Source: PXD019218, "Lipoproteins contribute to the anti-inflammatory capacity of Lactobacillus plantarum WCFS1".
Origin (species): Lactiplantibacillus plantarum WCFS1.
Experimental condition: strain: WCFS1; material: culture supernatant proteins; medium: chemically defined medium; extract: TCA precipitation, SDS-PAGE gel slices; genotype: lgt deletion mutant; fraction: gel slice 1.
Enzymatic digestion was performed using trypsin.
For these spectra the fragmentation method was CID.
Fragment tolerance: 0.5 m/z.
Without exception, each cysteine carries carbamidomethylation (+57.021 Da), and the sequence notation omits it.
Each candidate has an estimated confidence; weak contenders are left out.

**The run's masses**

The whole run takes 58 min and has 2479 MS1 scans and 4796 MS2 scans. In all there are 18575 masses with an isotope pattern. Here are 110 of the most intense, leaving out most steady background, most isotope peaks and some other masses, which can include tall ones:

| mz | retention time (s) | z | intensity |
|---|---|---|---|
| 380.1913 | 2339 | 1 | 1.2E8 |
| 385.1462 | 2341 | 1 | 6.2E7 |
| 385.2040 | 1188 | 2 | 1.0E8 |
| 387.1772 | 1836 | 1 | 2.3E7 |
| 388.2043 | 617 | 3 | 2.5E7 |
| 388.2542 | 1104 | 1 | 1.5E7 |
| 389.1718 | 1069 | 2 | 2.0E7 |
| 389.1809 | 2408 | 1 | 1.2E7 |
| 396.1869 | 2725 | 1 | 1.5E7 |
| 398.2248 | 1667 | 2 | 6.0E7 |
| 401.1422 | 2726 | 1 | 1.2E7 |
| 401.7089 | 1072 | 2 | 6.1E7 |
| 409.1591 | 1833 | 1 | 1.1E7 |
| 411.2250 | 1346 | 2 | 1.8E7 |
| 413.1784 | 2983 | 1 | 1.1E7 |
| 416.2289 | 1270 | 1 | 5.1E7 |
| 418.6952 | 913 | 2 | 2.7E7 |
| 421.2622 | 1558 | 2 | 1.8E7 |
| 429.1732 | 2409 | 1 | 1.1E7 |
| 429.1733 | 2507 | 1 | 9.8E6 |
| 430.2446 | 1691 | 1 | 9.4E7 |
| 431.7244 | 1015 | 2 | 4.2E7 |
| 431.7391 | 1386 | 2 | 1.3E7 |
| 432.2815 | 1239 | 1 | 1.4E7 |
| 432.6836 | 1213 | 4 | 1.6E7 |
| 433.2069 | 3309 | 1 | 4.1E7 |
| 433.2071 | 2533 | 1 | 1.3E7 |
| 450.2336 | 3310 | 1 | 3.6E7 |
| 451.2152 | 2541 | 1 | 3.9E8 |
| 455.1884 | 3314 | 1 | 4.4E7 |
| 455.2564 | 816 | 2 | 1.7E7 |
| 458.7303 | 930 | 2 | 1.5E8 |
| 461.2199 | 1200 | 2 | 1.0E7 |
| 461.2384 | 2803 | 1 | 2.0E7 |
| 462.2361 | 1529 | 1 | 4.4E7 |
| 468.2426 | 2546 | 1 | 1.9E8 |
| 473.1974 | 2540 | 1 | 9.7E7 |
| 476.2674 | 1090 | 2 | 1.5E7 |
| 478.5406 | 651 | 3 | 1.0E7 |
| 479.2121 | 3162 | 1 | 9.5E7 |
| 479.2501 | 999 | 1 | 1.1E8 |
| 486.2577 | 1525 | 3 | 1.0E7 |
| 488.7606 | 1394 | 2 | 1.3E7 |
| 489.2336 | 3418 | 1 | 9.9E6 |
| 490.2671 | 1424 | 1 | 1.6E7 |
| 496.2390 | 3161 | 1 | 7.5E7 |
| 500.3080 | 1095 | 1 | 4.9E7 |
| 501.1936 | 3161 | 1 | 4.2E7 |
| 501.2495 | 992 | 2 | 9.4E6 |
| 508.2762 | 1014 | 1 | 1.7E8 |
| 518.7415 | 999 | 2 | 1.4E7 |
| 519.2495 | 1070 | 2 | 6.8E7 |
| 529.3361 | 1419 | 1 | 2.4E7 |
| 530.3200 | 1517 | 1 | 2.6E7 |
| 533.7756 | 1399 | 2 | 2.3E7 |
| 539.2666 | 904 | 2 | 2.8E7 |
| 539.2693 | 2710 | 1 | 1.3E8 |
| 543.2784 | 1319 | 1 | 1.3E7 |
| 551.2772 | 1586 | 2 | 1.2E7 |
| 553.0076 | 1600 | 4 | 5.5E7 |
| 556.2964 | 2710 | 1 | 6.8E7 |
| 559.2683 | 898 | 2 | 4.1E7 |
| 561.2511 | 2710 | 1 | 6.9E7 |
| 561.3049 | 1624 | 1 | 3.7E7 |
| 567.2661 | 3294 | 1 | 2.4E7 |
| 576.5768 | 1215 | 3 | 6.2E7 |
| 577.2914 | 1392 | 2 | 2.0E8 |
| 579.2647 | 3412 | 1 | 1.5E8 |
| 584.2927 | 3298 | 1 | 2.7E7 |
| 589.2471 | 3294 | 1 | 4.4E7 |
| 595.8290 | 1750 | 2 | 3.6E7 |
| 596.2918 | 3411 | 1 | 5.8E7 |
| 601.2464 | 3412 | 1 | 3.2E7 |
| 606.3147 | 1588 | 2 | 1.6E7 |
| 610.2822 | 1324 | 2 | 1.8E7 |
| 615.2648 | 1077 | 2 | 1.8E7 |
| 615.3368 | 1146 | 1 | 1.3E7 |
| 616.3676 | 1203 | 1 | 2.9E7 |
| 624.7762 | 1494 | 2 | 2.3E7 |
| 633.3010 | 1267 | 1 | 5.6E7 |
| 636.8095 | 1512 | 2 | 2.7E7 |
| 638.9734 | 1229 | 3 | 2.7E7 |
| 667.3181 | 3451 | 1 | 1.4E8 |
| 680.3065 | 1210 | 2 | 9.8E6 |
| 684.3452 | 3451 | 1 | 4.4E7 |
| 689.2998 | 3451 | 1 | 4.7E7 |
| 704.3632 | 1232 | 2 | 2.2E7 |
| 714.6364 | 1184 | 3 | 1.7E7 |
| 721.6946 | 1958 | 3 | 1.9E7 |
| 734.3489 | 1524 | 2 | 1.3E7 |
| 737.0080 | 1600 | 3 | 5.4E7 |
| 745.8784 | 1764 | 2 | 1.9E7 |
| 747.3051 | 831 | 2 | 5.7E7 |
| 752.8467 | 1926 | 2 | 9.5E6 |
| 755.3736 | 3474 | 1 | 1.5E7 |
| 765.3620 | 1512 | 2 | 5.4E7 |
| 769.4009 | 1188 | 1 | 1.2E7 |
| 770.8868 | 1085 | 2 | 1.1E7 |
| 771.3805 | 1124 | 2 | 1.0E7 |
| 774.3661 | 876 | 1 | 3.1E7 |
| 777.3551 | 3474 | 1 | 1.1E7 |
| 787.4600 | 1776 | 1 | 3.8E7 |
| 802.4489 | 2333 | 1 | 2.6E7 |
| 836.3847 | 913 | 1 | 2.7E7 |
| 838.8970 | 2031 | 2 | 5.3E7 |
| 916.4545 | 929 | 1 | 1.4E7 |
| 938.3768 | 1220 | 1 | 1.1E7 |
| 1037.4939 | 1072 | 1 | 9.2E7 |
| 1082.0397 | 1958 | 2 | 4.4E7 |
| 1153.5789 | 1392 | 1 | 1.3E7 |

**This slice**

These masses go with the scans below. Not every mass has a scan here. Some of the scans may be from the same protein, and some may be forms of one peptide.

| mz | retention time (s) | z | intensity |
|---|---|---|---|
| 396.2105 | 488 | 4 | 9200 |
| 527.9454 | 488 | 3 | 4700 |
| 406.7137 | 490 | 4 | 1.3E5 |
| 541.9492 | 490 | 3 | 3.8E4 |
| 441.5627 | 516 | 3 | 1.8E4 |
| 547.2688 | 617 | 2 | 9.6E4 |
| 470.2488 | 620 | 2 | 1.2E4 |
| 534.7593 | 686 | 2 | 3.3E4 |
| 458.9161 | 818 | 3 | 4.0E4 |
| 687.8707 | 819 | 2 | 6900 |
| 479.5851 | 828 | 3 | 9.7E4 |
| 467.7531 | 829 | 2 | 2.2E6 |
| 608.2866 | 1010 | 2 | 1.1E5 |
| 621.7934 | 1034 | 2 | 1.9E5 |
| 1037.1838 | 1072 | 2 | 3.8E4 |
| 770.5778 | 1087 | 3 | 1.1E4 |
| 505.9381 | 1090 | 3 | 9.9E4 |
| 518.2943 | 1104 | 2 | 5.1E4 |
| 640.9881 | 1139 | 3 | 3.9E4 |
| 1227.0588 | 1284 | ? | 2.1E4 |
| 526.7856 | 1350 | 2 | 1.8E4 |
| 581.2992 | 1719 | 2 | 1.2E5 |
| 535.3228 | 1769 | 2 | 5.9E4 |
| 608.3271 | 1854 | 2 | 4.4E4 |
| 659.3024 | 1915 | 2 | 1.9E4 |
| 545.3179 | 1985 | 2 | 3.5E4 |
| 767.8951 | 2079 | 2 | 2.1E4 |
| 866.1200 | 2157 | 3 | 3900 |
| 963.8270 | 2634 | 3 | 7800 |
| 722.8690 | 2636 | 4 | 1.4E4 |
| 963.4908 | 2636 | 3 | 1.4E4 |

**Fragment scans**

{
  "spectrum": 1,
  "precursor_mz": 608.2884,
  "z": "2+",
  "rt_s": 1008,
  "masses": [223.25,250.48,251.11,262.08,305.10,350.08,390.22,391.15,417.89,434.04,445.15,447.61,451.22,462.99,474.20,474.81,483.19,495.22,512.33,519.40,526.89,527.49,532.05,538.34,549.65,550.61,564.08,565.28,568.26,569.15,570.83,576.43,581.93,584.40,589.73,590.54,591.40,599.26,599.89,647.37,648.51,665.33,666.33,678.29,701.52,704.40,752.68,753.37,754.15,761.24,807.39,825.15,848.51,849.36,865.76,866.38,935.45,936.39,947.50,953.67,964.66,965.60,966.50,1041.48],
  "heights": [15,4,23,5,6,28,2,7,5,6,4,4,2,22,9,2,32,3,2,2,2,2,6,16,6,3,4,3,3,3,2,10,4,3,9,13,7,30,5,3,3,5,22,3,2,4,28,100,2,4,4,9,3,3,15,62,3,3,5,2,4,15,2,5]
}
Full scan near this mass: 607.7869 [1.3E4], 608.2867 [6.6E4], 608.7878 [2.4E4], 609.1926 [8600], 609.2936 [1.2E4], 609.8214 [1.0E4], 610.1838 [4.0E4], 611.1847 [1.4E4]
Assignment: SYVLSQM(+15.99)Q(+0.98)SR
How sure: 95%
From: Extracellular transglycosylase, with LysM peptidoglycan binding domain (lp_3014, F9USE1)
Ions assigned: {"y6": 753.37, "y7": 866.38, "y8^2": 483.19, "precursor-H2O^2": 599.26, "b3": 350.08, "b2": 251.11, "b4": 462.99, "y5": 666.33, "y4": 538.34, "a2": 223.25, "y8": 965.60, "b7": 825.15, "y8-H2O^2": 474.20, "y3": 391.15, "y2": 262.08, "b9": 1041.48, "y8-H2O": 947.50, "b4-H2O": 445.15, "b7-H2O": 807.39, "b6": 678.29, "y7-H2O": 848.51, "y8 M+1": 966.50}

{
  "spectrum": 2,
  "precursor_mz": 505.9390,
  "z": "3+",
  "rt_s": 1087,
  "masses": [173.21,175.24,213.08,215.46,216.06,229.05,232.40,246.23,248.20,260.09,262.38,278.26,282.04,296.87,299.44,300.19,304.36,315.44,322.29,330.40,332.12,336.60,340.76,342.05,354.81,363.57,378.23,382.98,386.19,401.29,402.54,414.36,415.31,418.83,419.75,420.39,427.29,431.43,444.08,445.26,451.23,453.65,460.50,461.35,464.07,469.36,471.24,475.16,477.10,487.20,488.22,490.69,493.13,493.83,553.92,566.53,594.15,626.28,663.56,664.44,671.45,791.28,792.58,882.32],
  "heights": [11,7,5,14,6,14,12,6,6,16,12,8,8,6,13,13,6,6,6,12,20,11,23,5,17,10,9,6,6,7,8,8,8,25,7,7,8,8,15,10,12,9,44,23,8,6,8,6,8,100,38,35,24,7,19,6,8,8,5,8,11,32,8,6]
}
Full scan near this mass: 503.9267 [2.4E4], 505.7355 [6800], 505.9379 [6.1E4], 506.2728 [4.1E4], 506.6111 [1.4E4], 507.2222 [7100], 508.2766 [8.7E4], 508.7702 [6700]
Assignment: TAKPNNVQAVNFGR
How sure: 95%
From: Mucus-binding protein, LPXTG-motif cell wall anchor (lp_1643, F9UP14)
Ions assigned: {"y7": 791.28, "y4": 493.13, "b13^2": 671.45, "b2": 173.21, "b7^2": 363.57, "b8^2": 427.29, "b6": 626.28, "y1": 175.24}

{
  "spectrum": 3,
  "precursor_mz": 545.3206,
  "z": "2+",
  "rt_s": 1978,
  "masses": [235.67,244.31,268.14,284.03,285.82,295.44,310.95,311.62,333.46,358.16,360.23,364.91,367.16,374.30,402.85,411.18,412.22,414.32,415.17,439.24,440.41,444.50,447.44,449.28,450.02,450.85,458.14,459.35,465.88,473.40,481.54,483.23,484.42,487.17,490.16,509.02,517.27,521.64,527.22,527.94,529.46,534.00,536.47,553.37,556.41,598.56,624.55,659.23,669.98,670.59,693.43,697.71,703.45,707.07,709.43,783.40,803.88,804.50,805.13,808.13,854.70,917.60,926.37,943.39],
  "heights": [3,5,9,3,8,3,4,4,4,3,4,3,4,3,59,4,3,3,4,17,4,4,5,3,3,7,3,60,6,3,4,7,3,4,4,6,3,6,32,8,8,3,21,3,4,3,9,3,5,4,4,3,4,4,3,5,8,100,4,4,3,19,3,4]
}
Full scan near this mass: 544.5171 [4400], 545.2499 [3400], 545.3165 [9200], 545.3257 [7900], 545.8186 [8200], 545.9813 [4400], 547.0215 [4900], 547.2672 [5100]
Assignment: ATLPQLTFAK
How sure: 99%
From: Cell surface protein, CscB family (lp_3412, F9UU91)
Ions assigned: {"y7": 804.50, "y8^2": 459.35, "y7^2": 402.85, "precursor-H2O^2": 536.47, "y8": 917.60, "b3-H2O": 268.14, "b6": 624.55, "y4-NH3": 449.28}

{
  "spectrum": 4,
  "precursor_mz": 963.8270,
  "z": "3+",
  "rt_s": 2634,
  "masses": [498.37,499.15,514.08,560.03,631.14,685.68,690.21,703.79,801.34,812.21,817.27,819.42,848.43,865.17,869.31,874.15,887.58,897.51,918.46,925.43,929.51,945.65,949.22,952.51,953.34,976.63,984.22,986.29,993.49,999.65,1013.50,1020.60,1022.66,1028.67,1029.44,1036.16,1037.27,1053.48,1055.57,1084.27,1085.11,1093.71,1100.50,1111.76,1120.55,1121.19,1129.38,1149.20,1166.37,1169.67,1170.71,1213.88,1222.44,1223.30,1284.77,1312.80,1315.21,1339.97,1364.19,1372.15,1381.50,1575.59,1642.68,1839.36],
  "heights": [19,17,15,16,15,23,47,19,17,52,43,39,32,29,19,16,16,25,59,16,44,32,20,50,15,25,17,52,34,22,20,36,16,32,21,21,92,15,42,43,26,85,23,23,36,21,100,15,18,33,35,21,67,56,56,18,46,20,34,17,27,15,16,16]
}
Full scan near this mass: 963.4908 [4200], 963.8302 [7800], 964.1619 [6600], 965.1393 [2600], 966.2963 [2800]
Assignment: SGDSVWAIAQKFNTTIN(+0.98)HVETTNNIK
How sure: 40%
Alternative assignments: SGDSVWAIAQKFN(+0.98)TTINHVETTNNIK (prob. 30%); SGDSVWAIAQKFNTTINHVETTNNIK as its M+1 isotope (prob. 10%); SGDSVWAIAQ(+0.98)KFNTTINHVETTNNIK (prob. 10%)
From: Extracellular transglycosylase, with LysM peptidoglycan binding domain (lp_3014, F9USE1)
Ions assigned under the best match: {"y20^2": 1129.38, "y21^2": 1222.44, "y8": 918.46, "b18^2": 986.29, "y6": 690.21, "y9": 1055.57, "y7": 819.42, "y10": 1170.71, "y22^3": 848.43, "y15-H2O^2": 865.17, "b20^2": 1100.50, "b19^2": 1036.16, "y7-H2O or b22^3": 801.34, "b25^2": 1372.15, "y15^2": 874.15}

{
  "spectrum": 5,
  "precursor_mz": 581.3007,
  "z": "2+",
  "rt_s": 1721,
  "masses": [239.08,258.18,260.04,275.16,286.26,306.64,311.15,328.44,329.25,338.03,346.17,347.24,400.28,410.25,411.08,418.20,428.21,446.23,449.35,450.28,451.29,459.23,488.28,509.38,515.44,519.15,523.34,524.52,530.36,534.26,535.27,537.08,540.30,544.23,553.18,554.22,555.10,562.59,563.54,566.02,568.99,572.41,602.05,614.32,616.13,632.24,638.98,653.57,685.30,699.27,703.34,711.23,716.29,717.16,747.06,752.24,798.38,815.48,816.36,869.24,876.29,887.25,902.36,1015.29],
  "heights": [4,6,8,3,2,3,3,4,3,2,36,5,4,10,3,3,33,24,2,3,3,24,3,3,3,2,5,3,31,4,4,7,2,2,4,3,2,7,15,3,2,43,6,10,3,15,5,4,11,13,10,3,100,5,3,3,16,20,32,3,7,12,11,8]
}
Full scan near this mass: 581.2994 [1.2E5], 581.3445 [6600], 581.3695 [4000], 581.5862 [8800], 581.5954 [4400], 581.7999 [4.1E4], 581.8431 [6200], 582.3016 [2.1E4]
Assignment: SGDSVWAIAQK
How sure: 99%
From: Extracellular transglycosylase, with LysM peptidoglycan binding domain (lp_3014, F9USE1)
Ions assigned: {"y6": 716.29, "precursor-H2O^2": 572.41, "y3": 346.17, "b5-H2O": 428.21, "b8": 816.36, "y5": 530.36, "b5": 446.23, "y4": 459.23, "y7": 815.48, "b8-H2O or y7-NH3": 798.38, "b6": 632.24, "y6-NH3": 699.27, "b9": 887.25, "y8": 902.36, "b7-H2O": 685.30, "b6-H2O": 614.32, "b7": 703.34, "b10": 1015.29, "b3": 260.04, "y2-NH3": 258.18, "y6 M+1": 717.16, "y2": 275.16}

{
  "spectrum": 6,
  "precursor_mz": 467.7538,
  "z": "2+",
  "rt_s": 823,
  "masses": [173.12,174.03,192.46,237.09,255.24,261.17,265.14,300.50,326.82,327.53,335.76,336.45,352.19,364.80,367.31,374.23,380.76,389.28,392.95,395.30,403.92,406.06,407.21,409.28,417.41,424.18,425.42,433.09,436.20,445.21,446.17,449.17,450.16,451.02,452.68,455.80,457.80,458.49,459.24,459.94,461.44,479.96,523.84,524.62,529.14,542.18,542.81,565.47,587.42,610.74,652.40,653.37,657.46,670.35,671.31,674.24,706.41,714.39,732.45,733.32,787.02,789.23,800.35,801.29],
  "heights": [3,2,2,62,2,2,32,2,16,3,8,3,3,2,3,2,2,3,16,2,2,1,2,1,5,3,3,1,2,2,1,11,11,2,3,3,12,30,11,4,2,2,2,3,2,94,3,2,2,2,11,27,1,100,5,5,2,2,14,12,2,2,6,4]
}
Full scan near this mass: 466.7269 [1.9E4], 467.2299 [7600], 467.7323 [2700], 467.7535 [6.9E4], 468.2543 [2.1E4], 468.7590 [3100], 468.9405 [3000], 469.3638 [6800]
Assignment: TYQPALNK
How sure: 99%
From: Lipoprotein, FMN-binding protein (lp_1070, F9UMN8)
Ions assigned: {"y6": 670.35, "y5": 542.18, "a2": 237.09, "b2": 265.14, "precursor-H2O^2": 458.49, "y6-NH3": 653.37, "b3": 392.95, "y6-H2O": 652.40, "y6^2": 335.76, "b6": 674.24, "y6 M+1": 671.31, "y7^2": 417.41, "y3": 374.23, "y2": 261.17}

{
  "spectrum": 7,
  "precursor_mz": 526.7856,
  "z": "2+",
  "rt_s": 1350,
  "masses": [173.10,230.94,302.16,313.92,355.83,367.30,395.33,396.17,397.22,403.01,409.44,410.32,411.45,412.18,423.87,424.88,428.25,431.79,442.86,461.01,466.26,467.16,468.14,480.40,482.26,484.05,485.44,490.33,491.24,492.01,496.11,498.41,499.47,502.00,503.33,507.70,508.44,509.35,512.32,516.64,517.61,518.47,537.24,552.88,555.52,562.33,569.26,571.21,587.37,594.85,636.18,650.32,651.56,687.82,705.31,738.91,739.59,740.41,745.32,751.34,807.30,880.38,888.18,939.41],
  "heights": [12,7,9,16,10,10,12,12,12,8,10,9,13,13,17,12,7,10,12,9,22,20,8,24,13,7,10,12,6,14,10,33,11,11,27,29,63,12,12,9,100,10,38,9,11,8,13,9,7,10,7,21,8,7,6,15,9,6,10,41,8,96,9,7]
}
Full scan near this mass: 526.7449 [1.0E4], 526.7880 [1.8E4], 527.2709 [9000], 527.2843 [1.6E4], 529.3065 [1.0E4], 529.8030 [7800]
Assignment: TAETIAGYVK
How sure: 99%
From: Mucus-binding protein, LPXTG-motif cell wall anchor (lp_1643, F9UP14)
Ions assigned: {"precursor-H2O^2": 517.61, "y8": 880.38, "y7": 751.34, "y5": 537.24, "y4": 466.26, "y6": 650.32, "b6-H2O": 569.26, "b2": 173.10, "b3": 302.16, "b8": 807.30, "b4": 403.01, "b6": 587.37}

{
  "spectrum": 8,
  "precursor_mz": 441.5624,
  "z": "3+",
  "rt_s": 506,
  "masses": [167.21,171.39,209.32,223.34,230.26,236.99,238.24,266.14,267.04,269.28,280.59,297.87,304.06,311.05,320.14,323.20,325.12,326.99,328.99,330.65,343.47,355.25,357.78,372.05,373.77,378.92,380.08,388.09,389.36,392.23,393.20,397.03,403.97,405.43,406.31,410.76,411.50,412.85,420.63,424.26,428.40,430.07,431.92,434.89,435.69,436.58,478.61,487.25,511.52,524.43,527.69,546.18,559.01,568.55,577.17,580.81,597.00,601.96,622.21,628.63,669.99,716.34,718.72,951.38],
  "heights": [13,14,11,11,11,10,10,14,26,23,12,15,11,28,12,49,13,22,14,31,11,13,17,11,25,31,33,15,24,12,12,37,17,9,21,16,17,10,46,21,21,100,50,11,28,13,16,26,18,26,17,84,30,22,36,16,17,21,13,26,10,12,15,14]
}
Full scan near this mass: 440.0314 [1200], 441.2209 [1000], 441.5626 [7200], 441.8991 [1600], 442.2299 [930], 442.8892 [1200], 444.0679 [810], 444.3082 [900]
Assignment: TKM(+15.99)SITVNNNGK
How sure: 85%
From: Lipoprotein, FMN-binding protein (lp_1070, F9UMN8)
Ions assigned: {"y8^2": 430.07, "y5": 546.18, "y4": 431.92, "y6^2": 323.20, "b5": 577.17, "b7-H2O^2": 380.08, "b6-H2O^2": 330.65, "precursor-H2O^3": 435.69, "y7^2": 373.77, "b7^2": 389.36}

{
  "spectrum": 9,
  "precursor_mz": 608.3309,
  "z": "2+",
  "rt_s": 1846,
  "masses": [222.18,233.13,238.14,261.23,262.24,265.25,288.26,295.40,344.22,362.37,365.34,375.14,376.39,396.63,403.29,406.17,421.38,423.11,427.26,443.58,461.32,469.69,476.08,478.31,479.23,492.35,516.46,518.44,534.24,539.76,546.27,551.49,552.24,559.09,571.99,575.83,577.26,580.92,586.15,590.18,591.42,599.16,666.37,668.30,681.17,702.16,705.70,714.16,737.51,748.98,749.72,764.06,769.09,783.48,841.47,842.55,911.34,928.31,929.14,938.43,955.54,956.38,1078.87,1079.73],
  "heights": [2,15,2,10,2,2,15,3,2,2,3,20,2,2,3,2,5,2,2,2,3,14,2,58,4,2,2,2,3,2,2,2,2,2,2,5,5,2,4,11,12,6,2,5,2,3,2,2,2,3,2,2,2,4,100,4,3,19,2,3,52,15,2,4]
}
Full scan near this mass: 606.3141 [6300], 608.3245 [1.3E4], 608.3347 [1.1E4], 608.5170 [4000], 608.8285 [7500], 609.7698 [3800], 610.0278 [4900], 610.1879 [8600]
Assignment: FINPNNLDLR
How sure: 90%
From: Cell surface protein, CscB family (lp_3412, F9UU91)
Ions assigned: {"y7": 841.47, "y8^2": 478.31, "y8": 955.54, "b3": 375.14, "b8": 928.31, "y2": 288.26, "y8 M+1": 956.38, "a2": 233.13, "b2": 261.23, "y7^2": 421.38, "y7 M+1": 842.55, "y8-NH3": 938.43, "y3": 403.29, "b8 M+1": 929.14, "y4": 516.46}

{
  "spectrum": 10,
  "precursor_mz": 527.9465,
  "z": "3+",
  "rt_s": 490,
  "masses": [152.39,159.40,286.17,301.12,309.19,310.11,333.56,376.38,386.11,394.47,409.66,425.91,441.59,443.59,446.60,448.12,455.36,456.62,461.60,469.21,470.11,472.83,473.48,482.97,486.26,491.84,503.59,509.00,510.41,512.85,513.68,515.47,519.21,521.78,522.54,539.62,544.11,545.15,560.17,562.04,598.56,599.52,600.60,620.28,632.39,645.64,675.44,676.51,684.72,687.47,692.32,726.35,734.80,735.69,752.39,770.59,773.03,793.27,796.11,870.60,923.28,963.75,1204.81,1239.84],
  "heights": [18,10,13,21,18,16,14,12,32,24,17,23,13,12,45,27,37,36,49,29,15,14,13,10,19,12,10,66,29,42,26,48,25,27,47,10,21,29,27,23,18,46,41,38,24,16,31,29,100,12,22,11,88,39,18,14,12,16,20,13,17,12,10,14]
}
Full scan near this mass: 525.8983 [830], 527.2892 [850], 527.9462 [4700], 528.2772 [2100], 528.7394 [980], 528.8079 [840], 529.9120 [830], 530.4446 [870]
Assignment: ITKSSYDQVNKNGK
How sure: 98%
From: Lipoprotein, FMN-binding protein (lp_1070, F9UMN8)
Ions assigned: {"y12^2": 684.72, "y13^2": 734.80, "y11^2": 620.28, "y12^3": 456.62, "y5": 560.17, "y7^2": 394.47, "y3-NH3": 301.12, "b8": 923.28}

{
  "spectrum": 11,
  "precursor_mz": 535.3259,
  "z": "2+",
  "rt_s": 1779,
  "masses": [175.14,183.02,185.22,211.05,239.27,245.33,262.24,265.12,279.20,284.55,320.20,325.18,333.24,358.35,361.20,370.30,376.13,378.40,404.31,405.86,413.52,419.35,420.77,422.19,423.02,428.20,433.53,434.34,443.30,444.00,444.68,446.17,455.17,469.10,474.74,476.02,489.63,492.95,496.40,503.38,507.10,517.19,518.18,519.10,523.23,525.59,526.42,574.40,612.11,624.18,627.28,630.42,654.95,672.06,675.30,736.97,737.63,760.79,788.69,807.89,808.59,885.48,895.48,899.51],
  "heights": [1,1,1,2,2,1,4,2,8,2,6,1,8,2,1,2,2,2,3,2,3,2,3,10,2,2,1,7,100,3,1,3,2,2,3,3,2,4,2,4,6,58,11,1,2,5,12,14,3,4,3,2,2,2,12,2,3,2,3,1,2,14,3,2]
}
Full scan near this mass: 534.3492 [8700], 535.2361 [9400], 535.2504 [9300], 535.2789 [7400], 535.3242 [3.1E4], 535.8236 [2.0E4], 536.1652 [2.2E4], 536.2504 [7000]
Assignment: ALPLTGALASR
How sure: 99%
From: Mucus-binding protein, LPXTG-motif cell wall anchor (lp_1643, F9UP14)
Ions assigned: {"y9^2": 443.30, "y5": 517.19, "y9": 885.48, "y6": 574.40, "precursor-H2O^2": 526.42, "y7": 675.30, "y5 M+1": 518.18, "y3": 333.24, "b7": 624.18, "y2": 262.24, "y4": 446.17, "b10": 895.48, "b9": 808.59, "b5": 496.40}

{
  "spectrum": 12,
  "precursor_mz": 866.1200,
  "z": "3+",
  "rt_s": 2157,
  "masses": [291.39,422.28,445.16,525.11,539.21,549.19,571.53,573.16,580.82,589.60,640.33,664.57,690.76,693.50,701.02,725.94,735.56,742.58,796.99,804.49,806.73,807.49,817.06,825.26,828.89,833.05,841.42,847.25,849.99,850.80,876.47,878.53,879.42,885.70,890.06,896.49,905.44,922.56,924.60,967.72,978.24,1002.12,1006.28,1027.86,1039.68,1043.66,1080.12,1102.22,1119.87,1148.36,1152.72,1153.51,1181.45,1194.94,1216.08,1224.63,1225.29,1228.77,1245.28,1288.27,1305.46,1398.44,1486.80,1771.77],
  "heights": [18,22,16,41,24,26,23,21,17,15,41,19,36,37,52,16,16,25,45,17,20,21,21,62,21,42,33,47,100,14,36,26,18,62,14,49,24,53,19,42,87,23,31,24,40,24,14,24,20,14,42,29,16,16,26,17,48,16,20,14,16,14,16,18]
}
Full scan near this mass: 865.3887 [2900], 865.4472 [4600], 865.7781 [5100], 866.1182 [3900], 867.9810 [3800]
Assignment: VTTVRENILCGGLDVAAGQTFTGSK as its M+2 isotope
How sure: 90%
From: Cell surface protein, CscB family (lp_3412, F9UU91)
Ions assigned: {"b16^2": 849.99, "b19^2": 978.24, "b17^2": 885.70, "y8": 825.26, "y9": 896.49, "b22^2": 1152.72, "y10": 967.72, "y6": 640.33, "b17-H2O^2": 876.47, "y17^2": 841.42, "b24-NH3^2 or b24-H2O^2": 1216.08, "y9-H2O": 878.53, "y5": 539.21, "b18-NH3^2 or b18-H2O^2": 905.44, "b21^2": 1102.22, "y8-H2O": 807.49, "y3": 291.39, "y9-H2O M+1": 879.42, "b24^2": 1224.63, "y12 or b23^2": 1181.45}

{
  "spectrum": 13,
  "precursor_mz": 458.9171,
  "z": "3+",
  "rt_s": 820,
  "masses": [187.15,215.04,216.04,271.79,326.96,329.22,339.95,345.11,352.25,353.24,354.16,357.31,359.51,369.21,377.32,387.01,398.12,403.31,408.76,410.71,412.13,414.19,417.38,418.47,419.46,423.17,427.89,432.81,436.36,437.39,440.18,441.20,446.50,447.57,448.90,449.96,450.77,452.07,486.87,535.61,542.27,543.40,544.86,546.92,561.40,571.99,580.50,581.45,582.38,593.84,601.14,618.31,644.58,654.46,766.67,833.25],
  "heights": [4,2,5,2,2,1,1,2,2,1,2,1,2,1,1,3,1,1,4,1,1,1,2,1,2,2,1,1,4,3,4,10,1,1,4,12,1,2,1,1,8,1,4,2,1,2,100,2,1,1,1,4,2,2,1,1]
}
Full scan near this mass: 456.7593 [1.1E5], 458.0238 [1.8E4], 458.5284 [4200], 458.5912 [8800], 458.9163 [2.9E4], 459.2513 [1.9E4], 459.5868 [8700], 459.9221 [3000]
Assignment: TNPKTYQPALNK
How sure: 85%
From: Lipoprotein, FMN-binding protein (lp_1070, F9UMN8)
Ions assigned: {"y10^2": 580.50, "b4": 441.20, "b2": 216.04}

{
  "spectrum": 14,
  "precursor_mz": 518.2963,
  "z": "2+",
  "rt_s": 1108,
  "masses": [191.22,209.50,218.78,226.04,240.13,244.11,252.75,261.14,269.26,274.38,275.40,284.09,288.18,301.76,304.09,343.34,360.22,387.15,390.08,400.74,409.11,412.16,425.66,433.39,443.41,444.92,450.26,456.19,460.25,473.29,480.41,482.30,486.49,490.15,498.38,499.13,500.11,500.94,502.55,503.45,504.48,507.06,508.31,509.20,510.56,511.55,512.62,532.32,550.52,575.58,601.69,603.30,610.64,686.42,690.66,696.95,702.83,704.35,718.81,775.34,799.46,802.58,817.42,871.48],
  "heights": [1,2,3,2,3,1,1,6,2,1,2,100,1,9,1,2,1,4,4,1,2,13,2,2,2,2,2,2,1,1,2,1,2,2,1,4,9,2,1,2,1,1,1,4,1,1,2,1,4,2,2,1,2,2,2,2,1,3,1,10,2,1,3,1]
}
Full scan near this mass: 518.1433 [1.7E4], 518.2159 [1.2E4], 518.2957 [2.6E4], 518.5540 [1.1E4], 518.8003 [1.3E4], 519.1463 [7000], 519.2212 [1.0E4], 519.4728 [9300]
Assignment: FAITVKDNK
How sure: 99%
From: Lipoprotein, FMN-binding protein (lp_1070, F9UMN8)
Ions assigned: {"b7": 775.34, "y2": 261.14, "y6": 704.35, "y7": 817.42, "y6-H2O": 686.42}

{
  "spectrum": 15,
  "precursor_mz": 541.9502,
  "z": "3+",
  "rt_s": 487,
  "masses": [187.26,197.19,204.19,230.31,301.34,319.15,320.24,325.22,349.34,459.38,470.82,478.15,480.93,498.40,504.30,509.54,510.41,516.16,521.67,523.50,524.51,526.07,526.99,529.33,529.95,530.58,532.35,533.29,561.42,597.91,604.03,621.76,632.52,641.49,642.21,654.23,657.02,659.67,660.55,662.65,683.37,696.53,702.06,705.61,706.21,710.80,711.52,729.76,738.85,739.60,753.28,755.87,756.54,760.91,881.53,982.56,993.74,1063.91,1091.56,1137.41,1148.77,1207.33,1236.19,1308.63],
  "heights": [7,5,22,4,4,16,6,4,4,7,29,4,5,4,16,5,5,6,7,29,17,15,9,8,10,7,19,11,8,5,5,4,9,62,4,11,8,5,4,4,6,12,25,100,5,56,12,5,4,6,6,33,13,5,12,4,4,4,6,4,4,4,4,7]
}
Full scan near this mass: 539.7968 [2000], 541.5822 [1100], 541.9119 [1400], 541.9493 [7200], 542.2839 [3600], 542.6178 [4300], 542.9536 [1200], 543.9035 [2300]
Assignment: ITKSEYNQVNKN(+0.98)GK
How sure: 98%
From: Lipoprotein, FMN-binding protein (lp_1070, F9UMN8)
Ions assigned: {"y12^2": 705.61, "y11^2": 641.49, "b12^2": 710.80, "y13^2": 755.87, "b9-H2O^2": 523.50, "y12^3": 470.82, "b12-H2O^2": 702.06, "y2": 204.19, "b9^2": 532.35, "y3": 319.15, "y13^3": 504.30, "y12-H2O^2": 696.53, "y11-H2O^2": 632.52, "y5": 561.42, "b13^2": 739.60, "b2-H2O": 197.19, "y10^2": 597.91, "b3-H2O": 325.22}

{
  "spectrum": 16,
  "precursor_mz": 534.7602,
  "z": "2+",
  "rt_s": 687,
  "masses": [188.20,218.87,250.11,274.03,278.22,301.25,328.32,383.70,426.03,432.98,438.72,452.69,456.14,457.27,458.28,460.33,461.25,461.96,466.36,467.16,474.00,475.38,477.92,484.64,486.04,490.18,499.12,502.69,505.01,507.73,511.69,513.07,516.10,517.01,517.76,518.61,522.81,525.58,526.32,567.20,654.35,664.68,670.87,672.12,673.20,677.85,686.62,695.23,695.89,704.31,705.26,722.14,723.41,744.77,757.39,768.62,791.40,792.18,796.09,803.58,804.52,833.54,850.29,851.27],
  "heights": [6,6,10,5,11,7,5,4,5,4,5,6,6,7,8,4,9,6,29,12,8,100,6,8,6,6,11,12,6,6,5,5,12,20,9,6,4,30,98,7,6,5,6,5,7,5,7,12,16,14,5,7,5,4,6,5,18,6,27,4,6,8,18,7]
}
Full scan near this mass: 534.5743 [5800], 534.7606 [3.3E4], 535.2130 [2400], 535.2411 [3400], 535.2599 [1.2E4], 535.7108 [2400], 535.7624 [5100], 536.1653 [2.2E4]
Assignment: NYSHGYKVT
How sure: 99%
From: Lipoprotein, FMN-binding protein (lp_1070, F9UMN8)
Ions assigned: {"b8^2": 475.38, "precursor-H2O^2": 525.58, "b7": 850.29, "y7": 791.40, "y6": 704.31, "b2": 278.22, "a2": 250.11, "b6": 722.14, "y5": 567.20, "b7 M+1": 851.27}

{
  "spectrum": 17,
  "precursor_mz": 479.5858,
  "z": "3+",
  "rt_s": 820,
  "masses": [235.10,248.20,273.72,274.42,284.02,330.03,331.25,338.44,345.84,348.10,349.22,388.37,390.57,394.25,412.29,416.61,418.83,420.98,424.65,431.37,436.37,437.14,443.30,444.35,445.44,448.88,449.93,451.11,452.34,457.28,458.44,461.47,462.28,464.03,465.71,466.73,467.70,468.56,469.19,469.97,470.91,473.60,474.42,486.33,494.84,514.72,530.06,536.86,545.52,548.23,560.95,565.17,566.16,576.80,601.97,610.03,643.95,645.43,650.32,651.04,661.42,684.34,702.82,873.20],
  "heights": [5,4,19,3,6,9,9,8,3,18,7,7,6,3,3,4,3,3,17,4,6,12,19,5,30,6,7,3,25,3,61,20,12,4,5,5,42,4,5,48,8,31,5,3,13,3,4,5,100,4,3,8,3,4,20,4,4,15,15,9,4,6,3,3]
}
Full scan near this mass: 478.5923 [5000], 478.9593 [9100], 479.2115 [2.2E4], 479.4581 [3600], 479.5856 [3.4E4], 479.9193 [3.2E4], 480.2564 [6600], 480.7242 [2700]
Assignment: M(+15.99)SITVNNN(+0.98)GKITK
How sure: 95%
From: Lipoprotein, FMN-binding protein (lp_1070, F9UMN8)
Ions assigned: {"y10^2": 545.52, "precursor-H2O^3": 473.60, "y8^2": 445.44, "y11^2": 601.97, "y5^2": 273.72, "b3": 348.10, "y12^2": 645.43, "y9^2": 494.84, "b8-H2O^2 or y8-NH3^2": 437.14, "b2": 235.10, "y6": 661.42, "y2": 248.20, "b5": 548.23}

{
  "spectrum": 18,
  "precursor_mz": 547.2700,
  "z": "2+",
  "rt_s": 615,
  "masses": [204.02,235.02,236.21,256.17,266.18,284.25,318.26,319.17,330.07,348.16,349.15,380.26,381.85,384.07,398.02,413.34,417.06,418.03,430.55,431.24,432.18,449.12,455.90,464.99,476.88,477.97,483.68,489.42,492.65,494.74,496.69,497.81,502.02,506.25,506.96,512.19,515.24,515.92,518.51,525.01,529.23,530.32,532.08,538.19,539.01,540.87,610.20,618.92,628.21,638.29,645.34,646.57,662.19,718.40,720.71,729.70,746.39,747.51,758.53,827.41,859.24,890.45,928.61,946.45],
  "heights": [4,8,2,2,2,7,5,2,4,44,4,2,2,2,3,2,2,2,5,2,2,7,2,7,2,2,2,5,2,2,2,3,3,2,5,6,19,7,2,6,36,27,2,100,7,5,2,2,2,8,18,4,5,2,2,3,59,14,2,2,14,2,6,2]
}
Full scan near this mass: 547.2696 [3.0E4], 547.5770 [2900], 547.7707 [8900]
Against scan 17, this peptide measures about 343.21 Da lighter. The peaks in common include scan 17's b2 and b3. Shifted by that mass: that scan's y6 to 318.26 (y3 here).
Assignment: M(+15.99)SITVNNNGK
How sure: 99%
From: Lipoprotein, FMN-binding protein (lp_1070, F9UMN8)
Ions assigned: {"precursor-H2O^2": 538.19, "y7": 746.39, "b3": 348.16, "y5-NH3": 529.23, "y6": 645.34, "y7 M+1": 747.51, "b2": 235.02, "b4": 449.12, "y3": 318.26, "b6": 662.19, "y2": 204.02, "b3-H2O": 330.07, "b8": 890.45}

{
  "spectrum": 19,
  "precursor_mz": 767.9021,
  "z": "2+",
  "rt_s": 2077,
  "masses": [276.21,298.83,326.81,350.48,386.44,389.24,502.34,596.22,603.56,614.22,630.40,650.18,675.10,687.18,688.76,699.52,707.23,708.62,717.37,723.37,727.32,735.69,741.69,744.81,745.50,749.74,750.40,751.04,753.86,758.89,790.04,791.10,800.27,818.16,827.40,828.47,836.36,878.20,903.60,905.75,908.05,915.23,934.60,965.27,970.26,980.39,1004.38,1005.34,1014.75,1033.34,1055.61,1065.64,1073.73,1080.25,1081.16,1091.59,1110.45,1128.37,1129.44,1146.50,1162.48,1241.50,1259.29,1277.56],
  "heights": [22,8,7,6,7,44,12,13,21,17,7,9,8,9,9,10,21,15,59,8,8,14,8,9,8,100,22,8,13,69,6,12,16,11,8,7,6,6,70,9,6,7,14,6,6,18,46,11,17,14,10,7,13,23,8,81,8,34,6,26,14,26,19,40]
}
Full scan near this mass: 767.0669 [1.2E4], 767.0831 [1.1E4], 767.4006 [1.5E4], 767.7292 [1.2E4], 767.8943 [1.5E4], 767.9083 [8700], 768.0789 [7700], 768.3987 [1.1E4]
Assignment: TGVS(+27.99)ASTWNTIITR
How sure: 85%
From: Extracellular transglycosylase, with LysM peptidoglycan binding domain (lp_3014, F9USE1)
Ions assigned: {"y9": 1091.59, "y7": 903.60, "precursor-H2O^2": 758.89, "y6": 717.37, "y8": 1004.38, "y3": 389.24, "y11": 1277.56, "b11-H2O": 1128.37, "b11": 1146.50, "b12-H2O": 1241.50, "y2": 276.21, "y5": 603.56, "b7-H2O": 614.22, "b8-H2O": 800.27, "b10": 1033.34, "y10": 1162.48, "y4": 502.34, "y8 M+1": 1005.34, "b8": 818.16, "y12^2": 688.76, "b9-NH3": 915.23}

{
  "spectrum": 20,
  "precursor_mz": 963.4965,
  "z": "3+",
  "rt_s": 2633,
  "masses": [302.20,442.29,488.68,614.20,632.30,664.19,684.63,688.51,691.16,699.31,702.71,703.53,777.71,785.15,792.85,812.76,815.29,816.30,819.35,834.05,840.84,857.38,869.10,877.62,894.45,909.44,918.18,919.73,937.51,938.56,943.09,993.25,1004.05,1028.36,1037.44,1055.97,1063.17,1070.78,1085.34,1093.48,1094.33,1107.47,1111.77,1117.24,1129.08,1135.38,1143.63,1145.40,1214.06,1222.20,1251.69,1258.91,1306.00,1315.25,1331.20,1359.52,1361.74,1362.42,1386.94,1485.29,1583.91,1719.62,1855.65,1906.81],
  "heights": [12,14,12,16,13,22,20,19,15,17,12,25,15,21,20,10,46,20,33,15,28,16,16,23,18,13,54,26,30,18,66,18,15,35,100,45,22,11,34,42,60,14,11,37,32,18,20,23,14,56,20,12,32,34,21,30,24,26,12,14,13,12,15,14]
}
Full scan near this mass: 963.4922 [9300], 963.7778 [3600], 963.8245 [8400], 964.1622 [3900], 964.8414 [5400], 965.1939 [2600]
Assignment: SGDSVWAIAQKFNTTINHVETTNNIK
How sure: 99%
From: Extracellular transglycosylase, with LysM peptidoglycan binding domain (lp_3014, F9USE1)
Ions assigned: {"y18^2": 1037.44, "y21^2": 1222.20, "y21^3": 815.29, "y19^2": 1093.48, "y23^2 or b24^2": 1315.25, "y7": 819.35, "y20^2": 1129.08, "y16^2": 937.51, "b11": 1143.63, "b6-H2O": 614.20, "b6": 632.30, "b13^2": 702.71}

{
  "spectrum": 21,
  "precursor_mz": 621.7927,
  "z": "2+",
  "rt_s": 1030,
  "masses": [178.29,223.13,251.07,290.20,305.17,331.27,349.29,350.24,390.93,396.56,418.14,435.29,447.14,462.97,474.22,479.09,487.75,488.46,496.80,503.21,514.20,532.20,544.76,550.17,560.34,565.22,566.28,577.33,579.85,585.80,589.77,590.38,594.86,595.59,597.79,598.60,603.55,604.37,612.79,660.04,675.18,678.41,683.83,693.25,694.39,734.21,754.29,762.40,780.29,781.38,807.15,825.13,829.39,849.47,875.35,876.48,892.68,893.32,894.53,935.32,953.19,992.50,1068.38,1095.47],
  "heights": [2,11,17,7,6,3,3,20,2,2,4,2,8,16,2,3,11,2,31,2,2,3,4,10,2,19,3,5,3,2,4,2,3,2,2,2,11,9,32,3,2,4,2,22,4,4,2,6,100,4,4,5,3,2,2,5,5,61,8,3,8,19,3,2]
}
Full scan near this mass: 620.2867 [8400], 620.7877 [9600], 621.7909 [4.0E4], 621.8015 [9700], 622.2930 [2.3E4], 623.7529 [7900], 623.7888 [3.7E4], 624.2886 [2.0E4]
Compared with scan 1, the neutral mass is about 27.01 Da heavier. The peaks in common include scan 1's b2, b3, b4 and b6. Shifted by that mass: scan 1's b9 to 1068.38, y3 to 418.14, y4 to 565.22, y5 to 693.25, y6 to 780.29.
Assignment: SYVLSQM(+15.99)QS(+27.99)R
How sure: 90%
From: Extracellular transglycosylase, with LysM peptidoglycan binding domain (lp_3014, F9USE1)
Ions assigned: {"y6": 780.29, "y7": 893.32, "precursor-H2O^2": 612.79, "y8^2": 496.80, "y5": 693.25, "b3": 350.24, "y8": 992.50, "y4": 565.22, "b2": 251.07, "b4": 462.97, "a2": 223.13, "y8-H2O^2": 487.75, "b5": 550.17, "b8": 953.19, "y7^2": 447.14, "y2": 290.20, "y6-H2O": 762.40, "y7-NH3": 876.48, "y3": 418.14, "y6 M+1": 781.38, "b6": 678.41, "y5 M+1": 694.39, "b8-H2O": 935.32, "y4 M+1": 566.28, "b5-H2O": 532.20, "b9": 1068.38, "y7-H2O": 875.35, "y5-H2O": 675.18}

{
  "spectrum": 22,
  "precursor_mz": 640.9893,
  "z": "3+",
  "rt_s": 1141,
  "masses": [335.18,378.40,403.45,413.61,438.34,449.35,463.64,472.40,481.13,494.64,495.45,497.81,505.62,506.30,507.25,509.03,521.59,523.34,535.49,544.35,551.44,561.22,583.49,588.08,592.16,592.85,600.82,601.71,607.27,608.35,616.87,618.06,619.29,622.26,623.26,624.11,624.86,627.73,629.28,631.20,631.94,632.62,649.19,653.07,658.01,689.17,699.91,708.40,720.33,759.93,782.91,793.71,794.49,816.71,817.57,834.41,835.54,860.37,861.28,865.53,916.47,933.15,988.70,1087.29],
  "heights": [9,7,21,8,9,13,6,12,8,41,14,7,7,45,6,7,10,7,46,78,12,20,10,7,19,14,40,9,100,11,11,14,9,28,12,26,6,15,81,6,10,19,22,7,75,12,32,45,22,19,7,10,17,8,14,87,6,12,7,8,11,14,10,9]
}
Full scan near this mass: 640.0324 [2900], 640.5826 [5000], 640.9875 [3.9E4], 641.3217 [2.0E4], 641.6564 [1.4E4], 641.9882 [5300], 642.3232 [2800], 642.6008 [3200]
Assignment: RFVSAQGNQVNITGNCR
How sure: 99%
From: Cell surface protein, CscB family (lp_3412, F9UU91)
Ions assigned: {"y5": 607.27, "y7": 834.41, "b10^2": 544.35, "b12^2": 658.01, "b10-H2O^2": 535.49, "y4": 506.30, "b13^2": 708.40, "b9^2": 494.64, "y6": 720.33, "b3": 403.45, "b5": 561.22, "y14^2": 759.93, "y3": 449.35, "b8": 860.37, "y11^2": 616.87, "y5 M+1": 608.35, "b9": 988.70, "y2": 335.18, "b8 M+1": 861.28, "y7 M+1": 835.54, "y4 M+1": 507.25}

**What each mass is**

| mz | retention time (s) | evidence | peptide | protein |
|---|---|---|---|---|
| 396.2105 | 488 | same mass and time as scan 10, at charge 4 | ITKSSYDQVNKNGK | Lipoprotein, FMN-binding protein (F9UMN8) |
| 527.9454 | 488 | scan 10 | ITKSSYDQVNKNGK | Lipoprotein, FMN-binding protein (F9UMN8) |
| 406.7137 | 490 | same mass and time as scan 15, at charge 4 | ITKSEYNQVNKN(+0.98)GK | Lipoprotein, FMN-binding protein (F9UMN8) |
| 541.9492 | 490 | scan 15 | ITKSEYNQVNKN(+0.98)GK | Lipoprotein, FMN-binding protein (F9UMN8) |
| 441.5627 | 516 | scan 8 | TKM(+15.99)SITVNNNGK | Lipoprotein, FMN-binding protein (F9UMN8) |
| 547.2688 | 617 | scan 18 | M(+15.99)SITVNNNGK | Lipoprotein, FMN-binding protein (F9UMN8) |
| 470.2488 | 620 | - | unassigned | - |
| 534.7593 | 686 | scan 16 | NYSHGYKVT | Lipoprotein, FMN-binding protein (F9UMN8) |
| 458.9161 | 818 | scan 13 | TNPKTYQPALNK | Lipoprotein, FMN-binding protein (F9UMN8) |
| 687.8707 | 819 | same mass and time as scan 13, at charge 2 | TNPKTYQPALNK | Lipoprotein, FMN-binding protein (F9UMN8) |
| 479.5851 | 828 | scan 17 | M(+15.99)SITVNNN(+0.98)GKITK | Lipoprotein, FMN-binding protein (F9UMN8) |
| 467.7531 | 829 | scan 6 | TYQPALNK | Lipoprotein, FMN-binding protein (F9UMN8) |
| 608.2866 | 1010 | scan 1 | SYVLSQM(+15.99)Q(+0.98)SR | Extracellular transglycosylase, with LysM peptidoglycan binding domain (F9USE1) |
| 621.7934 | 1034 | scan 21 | SYVLSQM(+15.99)QS(+27.99)R | Extracellular transglycosylase, with LysM peptidoglycan binding domain (F9USE1) |
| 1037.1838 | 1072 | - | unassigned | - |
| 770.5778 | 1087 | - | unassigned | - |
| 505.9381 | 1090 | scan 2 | TAKPNNVQAVNFGR | Mucus-binding protein, LPXTG-motif cell wall anchor (F9UP14) |
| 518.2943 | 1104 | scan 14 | FAITVKDNK | Lipoprotein, FMN-binding protein (F9UMN8) |
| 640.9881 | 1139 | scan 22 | RFVSAQGNQVNITGNCR | Cell surface protein, CscB family (F9UU91) |
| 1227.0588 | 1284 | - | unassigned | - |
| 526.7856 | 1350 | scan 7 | TAETIAGYVK | Mucus-binding protein, LPXTG-motif cell wall anchor (F9UP14) |
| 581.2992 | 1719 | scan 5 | SGDSVWAIAQK | Extracellular transglycosylase, with LysM peptidoglycan binding domain (F9USE1) |
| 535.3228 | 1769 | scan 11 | ALPLTGALASR | Mucus-binding protein, LPXTG-motif cell wall anchor (F9UP14) |
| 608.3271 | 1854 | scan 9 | FINPNNLDLR | Cell surface protein, CscB family (F9UU91) |
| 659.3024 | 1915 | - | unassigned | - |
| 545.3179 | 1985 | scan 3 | ATLPQLTFAK | Cell surface protein, CscB family (F9UU91) |
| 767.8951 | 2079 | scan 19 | TGVS(+27.99)ASTWNTIITR | Extracellular transglycosylase, with LysM peptidoglycan binding domain (F9USE1) |
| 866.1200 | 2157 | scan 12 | VTTVRENILCGGLDVAAGQTFTGSK as its M+2 isotope | Cell surface protein, CscB family (F9UU91) |
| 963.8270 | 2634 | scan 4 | SGDSVWAIAQKFNTTIN(+0.98)HVETTNNIK (modification uncertain) | Extracellular transglycosylase, with LysM peptidoglycan binding domain (F9USE1) |
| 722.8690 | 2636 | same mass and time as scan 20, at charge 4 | SGDSVWAIAQKFNTTINHVETTNNIK | Extracellular transglycosylase, with LysM peptidoglycan binding domain (F9USE1) |
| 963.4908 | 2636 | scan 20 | SGDSVWAIAQKFNTTINHVETTNNIK | Extracellular transglycosylase, with LysM peptidoglycan binding domain (F9USE1) |

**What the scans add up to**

- Scans 1, 4, 5, 19, 20 and 21: 4 peptides of Extracellular transglycosylase, with LysM peptidoglycan binding domain (lp_3014, F9USE1). These scans cover residues 36-61 and 131-154 of its 204 residues.
- Scans 2, 7 and 11: 3 peptides of Mucus-binding protein, LPXTG-motif cell wall anchor (lp_1643, F9UP14). These scans cover residues 235-245, 993-1006 and 1729-1738 of its 2219 residues.
- Scans 3, 9, 12 and 22: 4 peptides of Cell surface protein, CscB family (lp_3412, F9UU91). These scans cover residues 25-34, 421-462 and 613-622 of its 1136 residues.
- Scans 6, 8, 10, 13, 14, 15, 16, 17 and 18: 9 peptides of Lipoprotein, FMN-binding protein (lp_1070, F9UMN8). These scans cover residues 77-102, 196-227 and 245-256 of its 308 residues.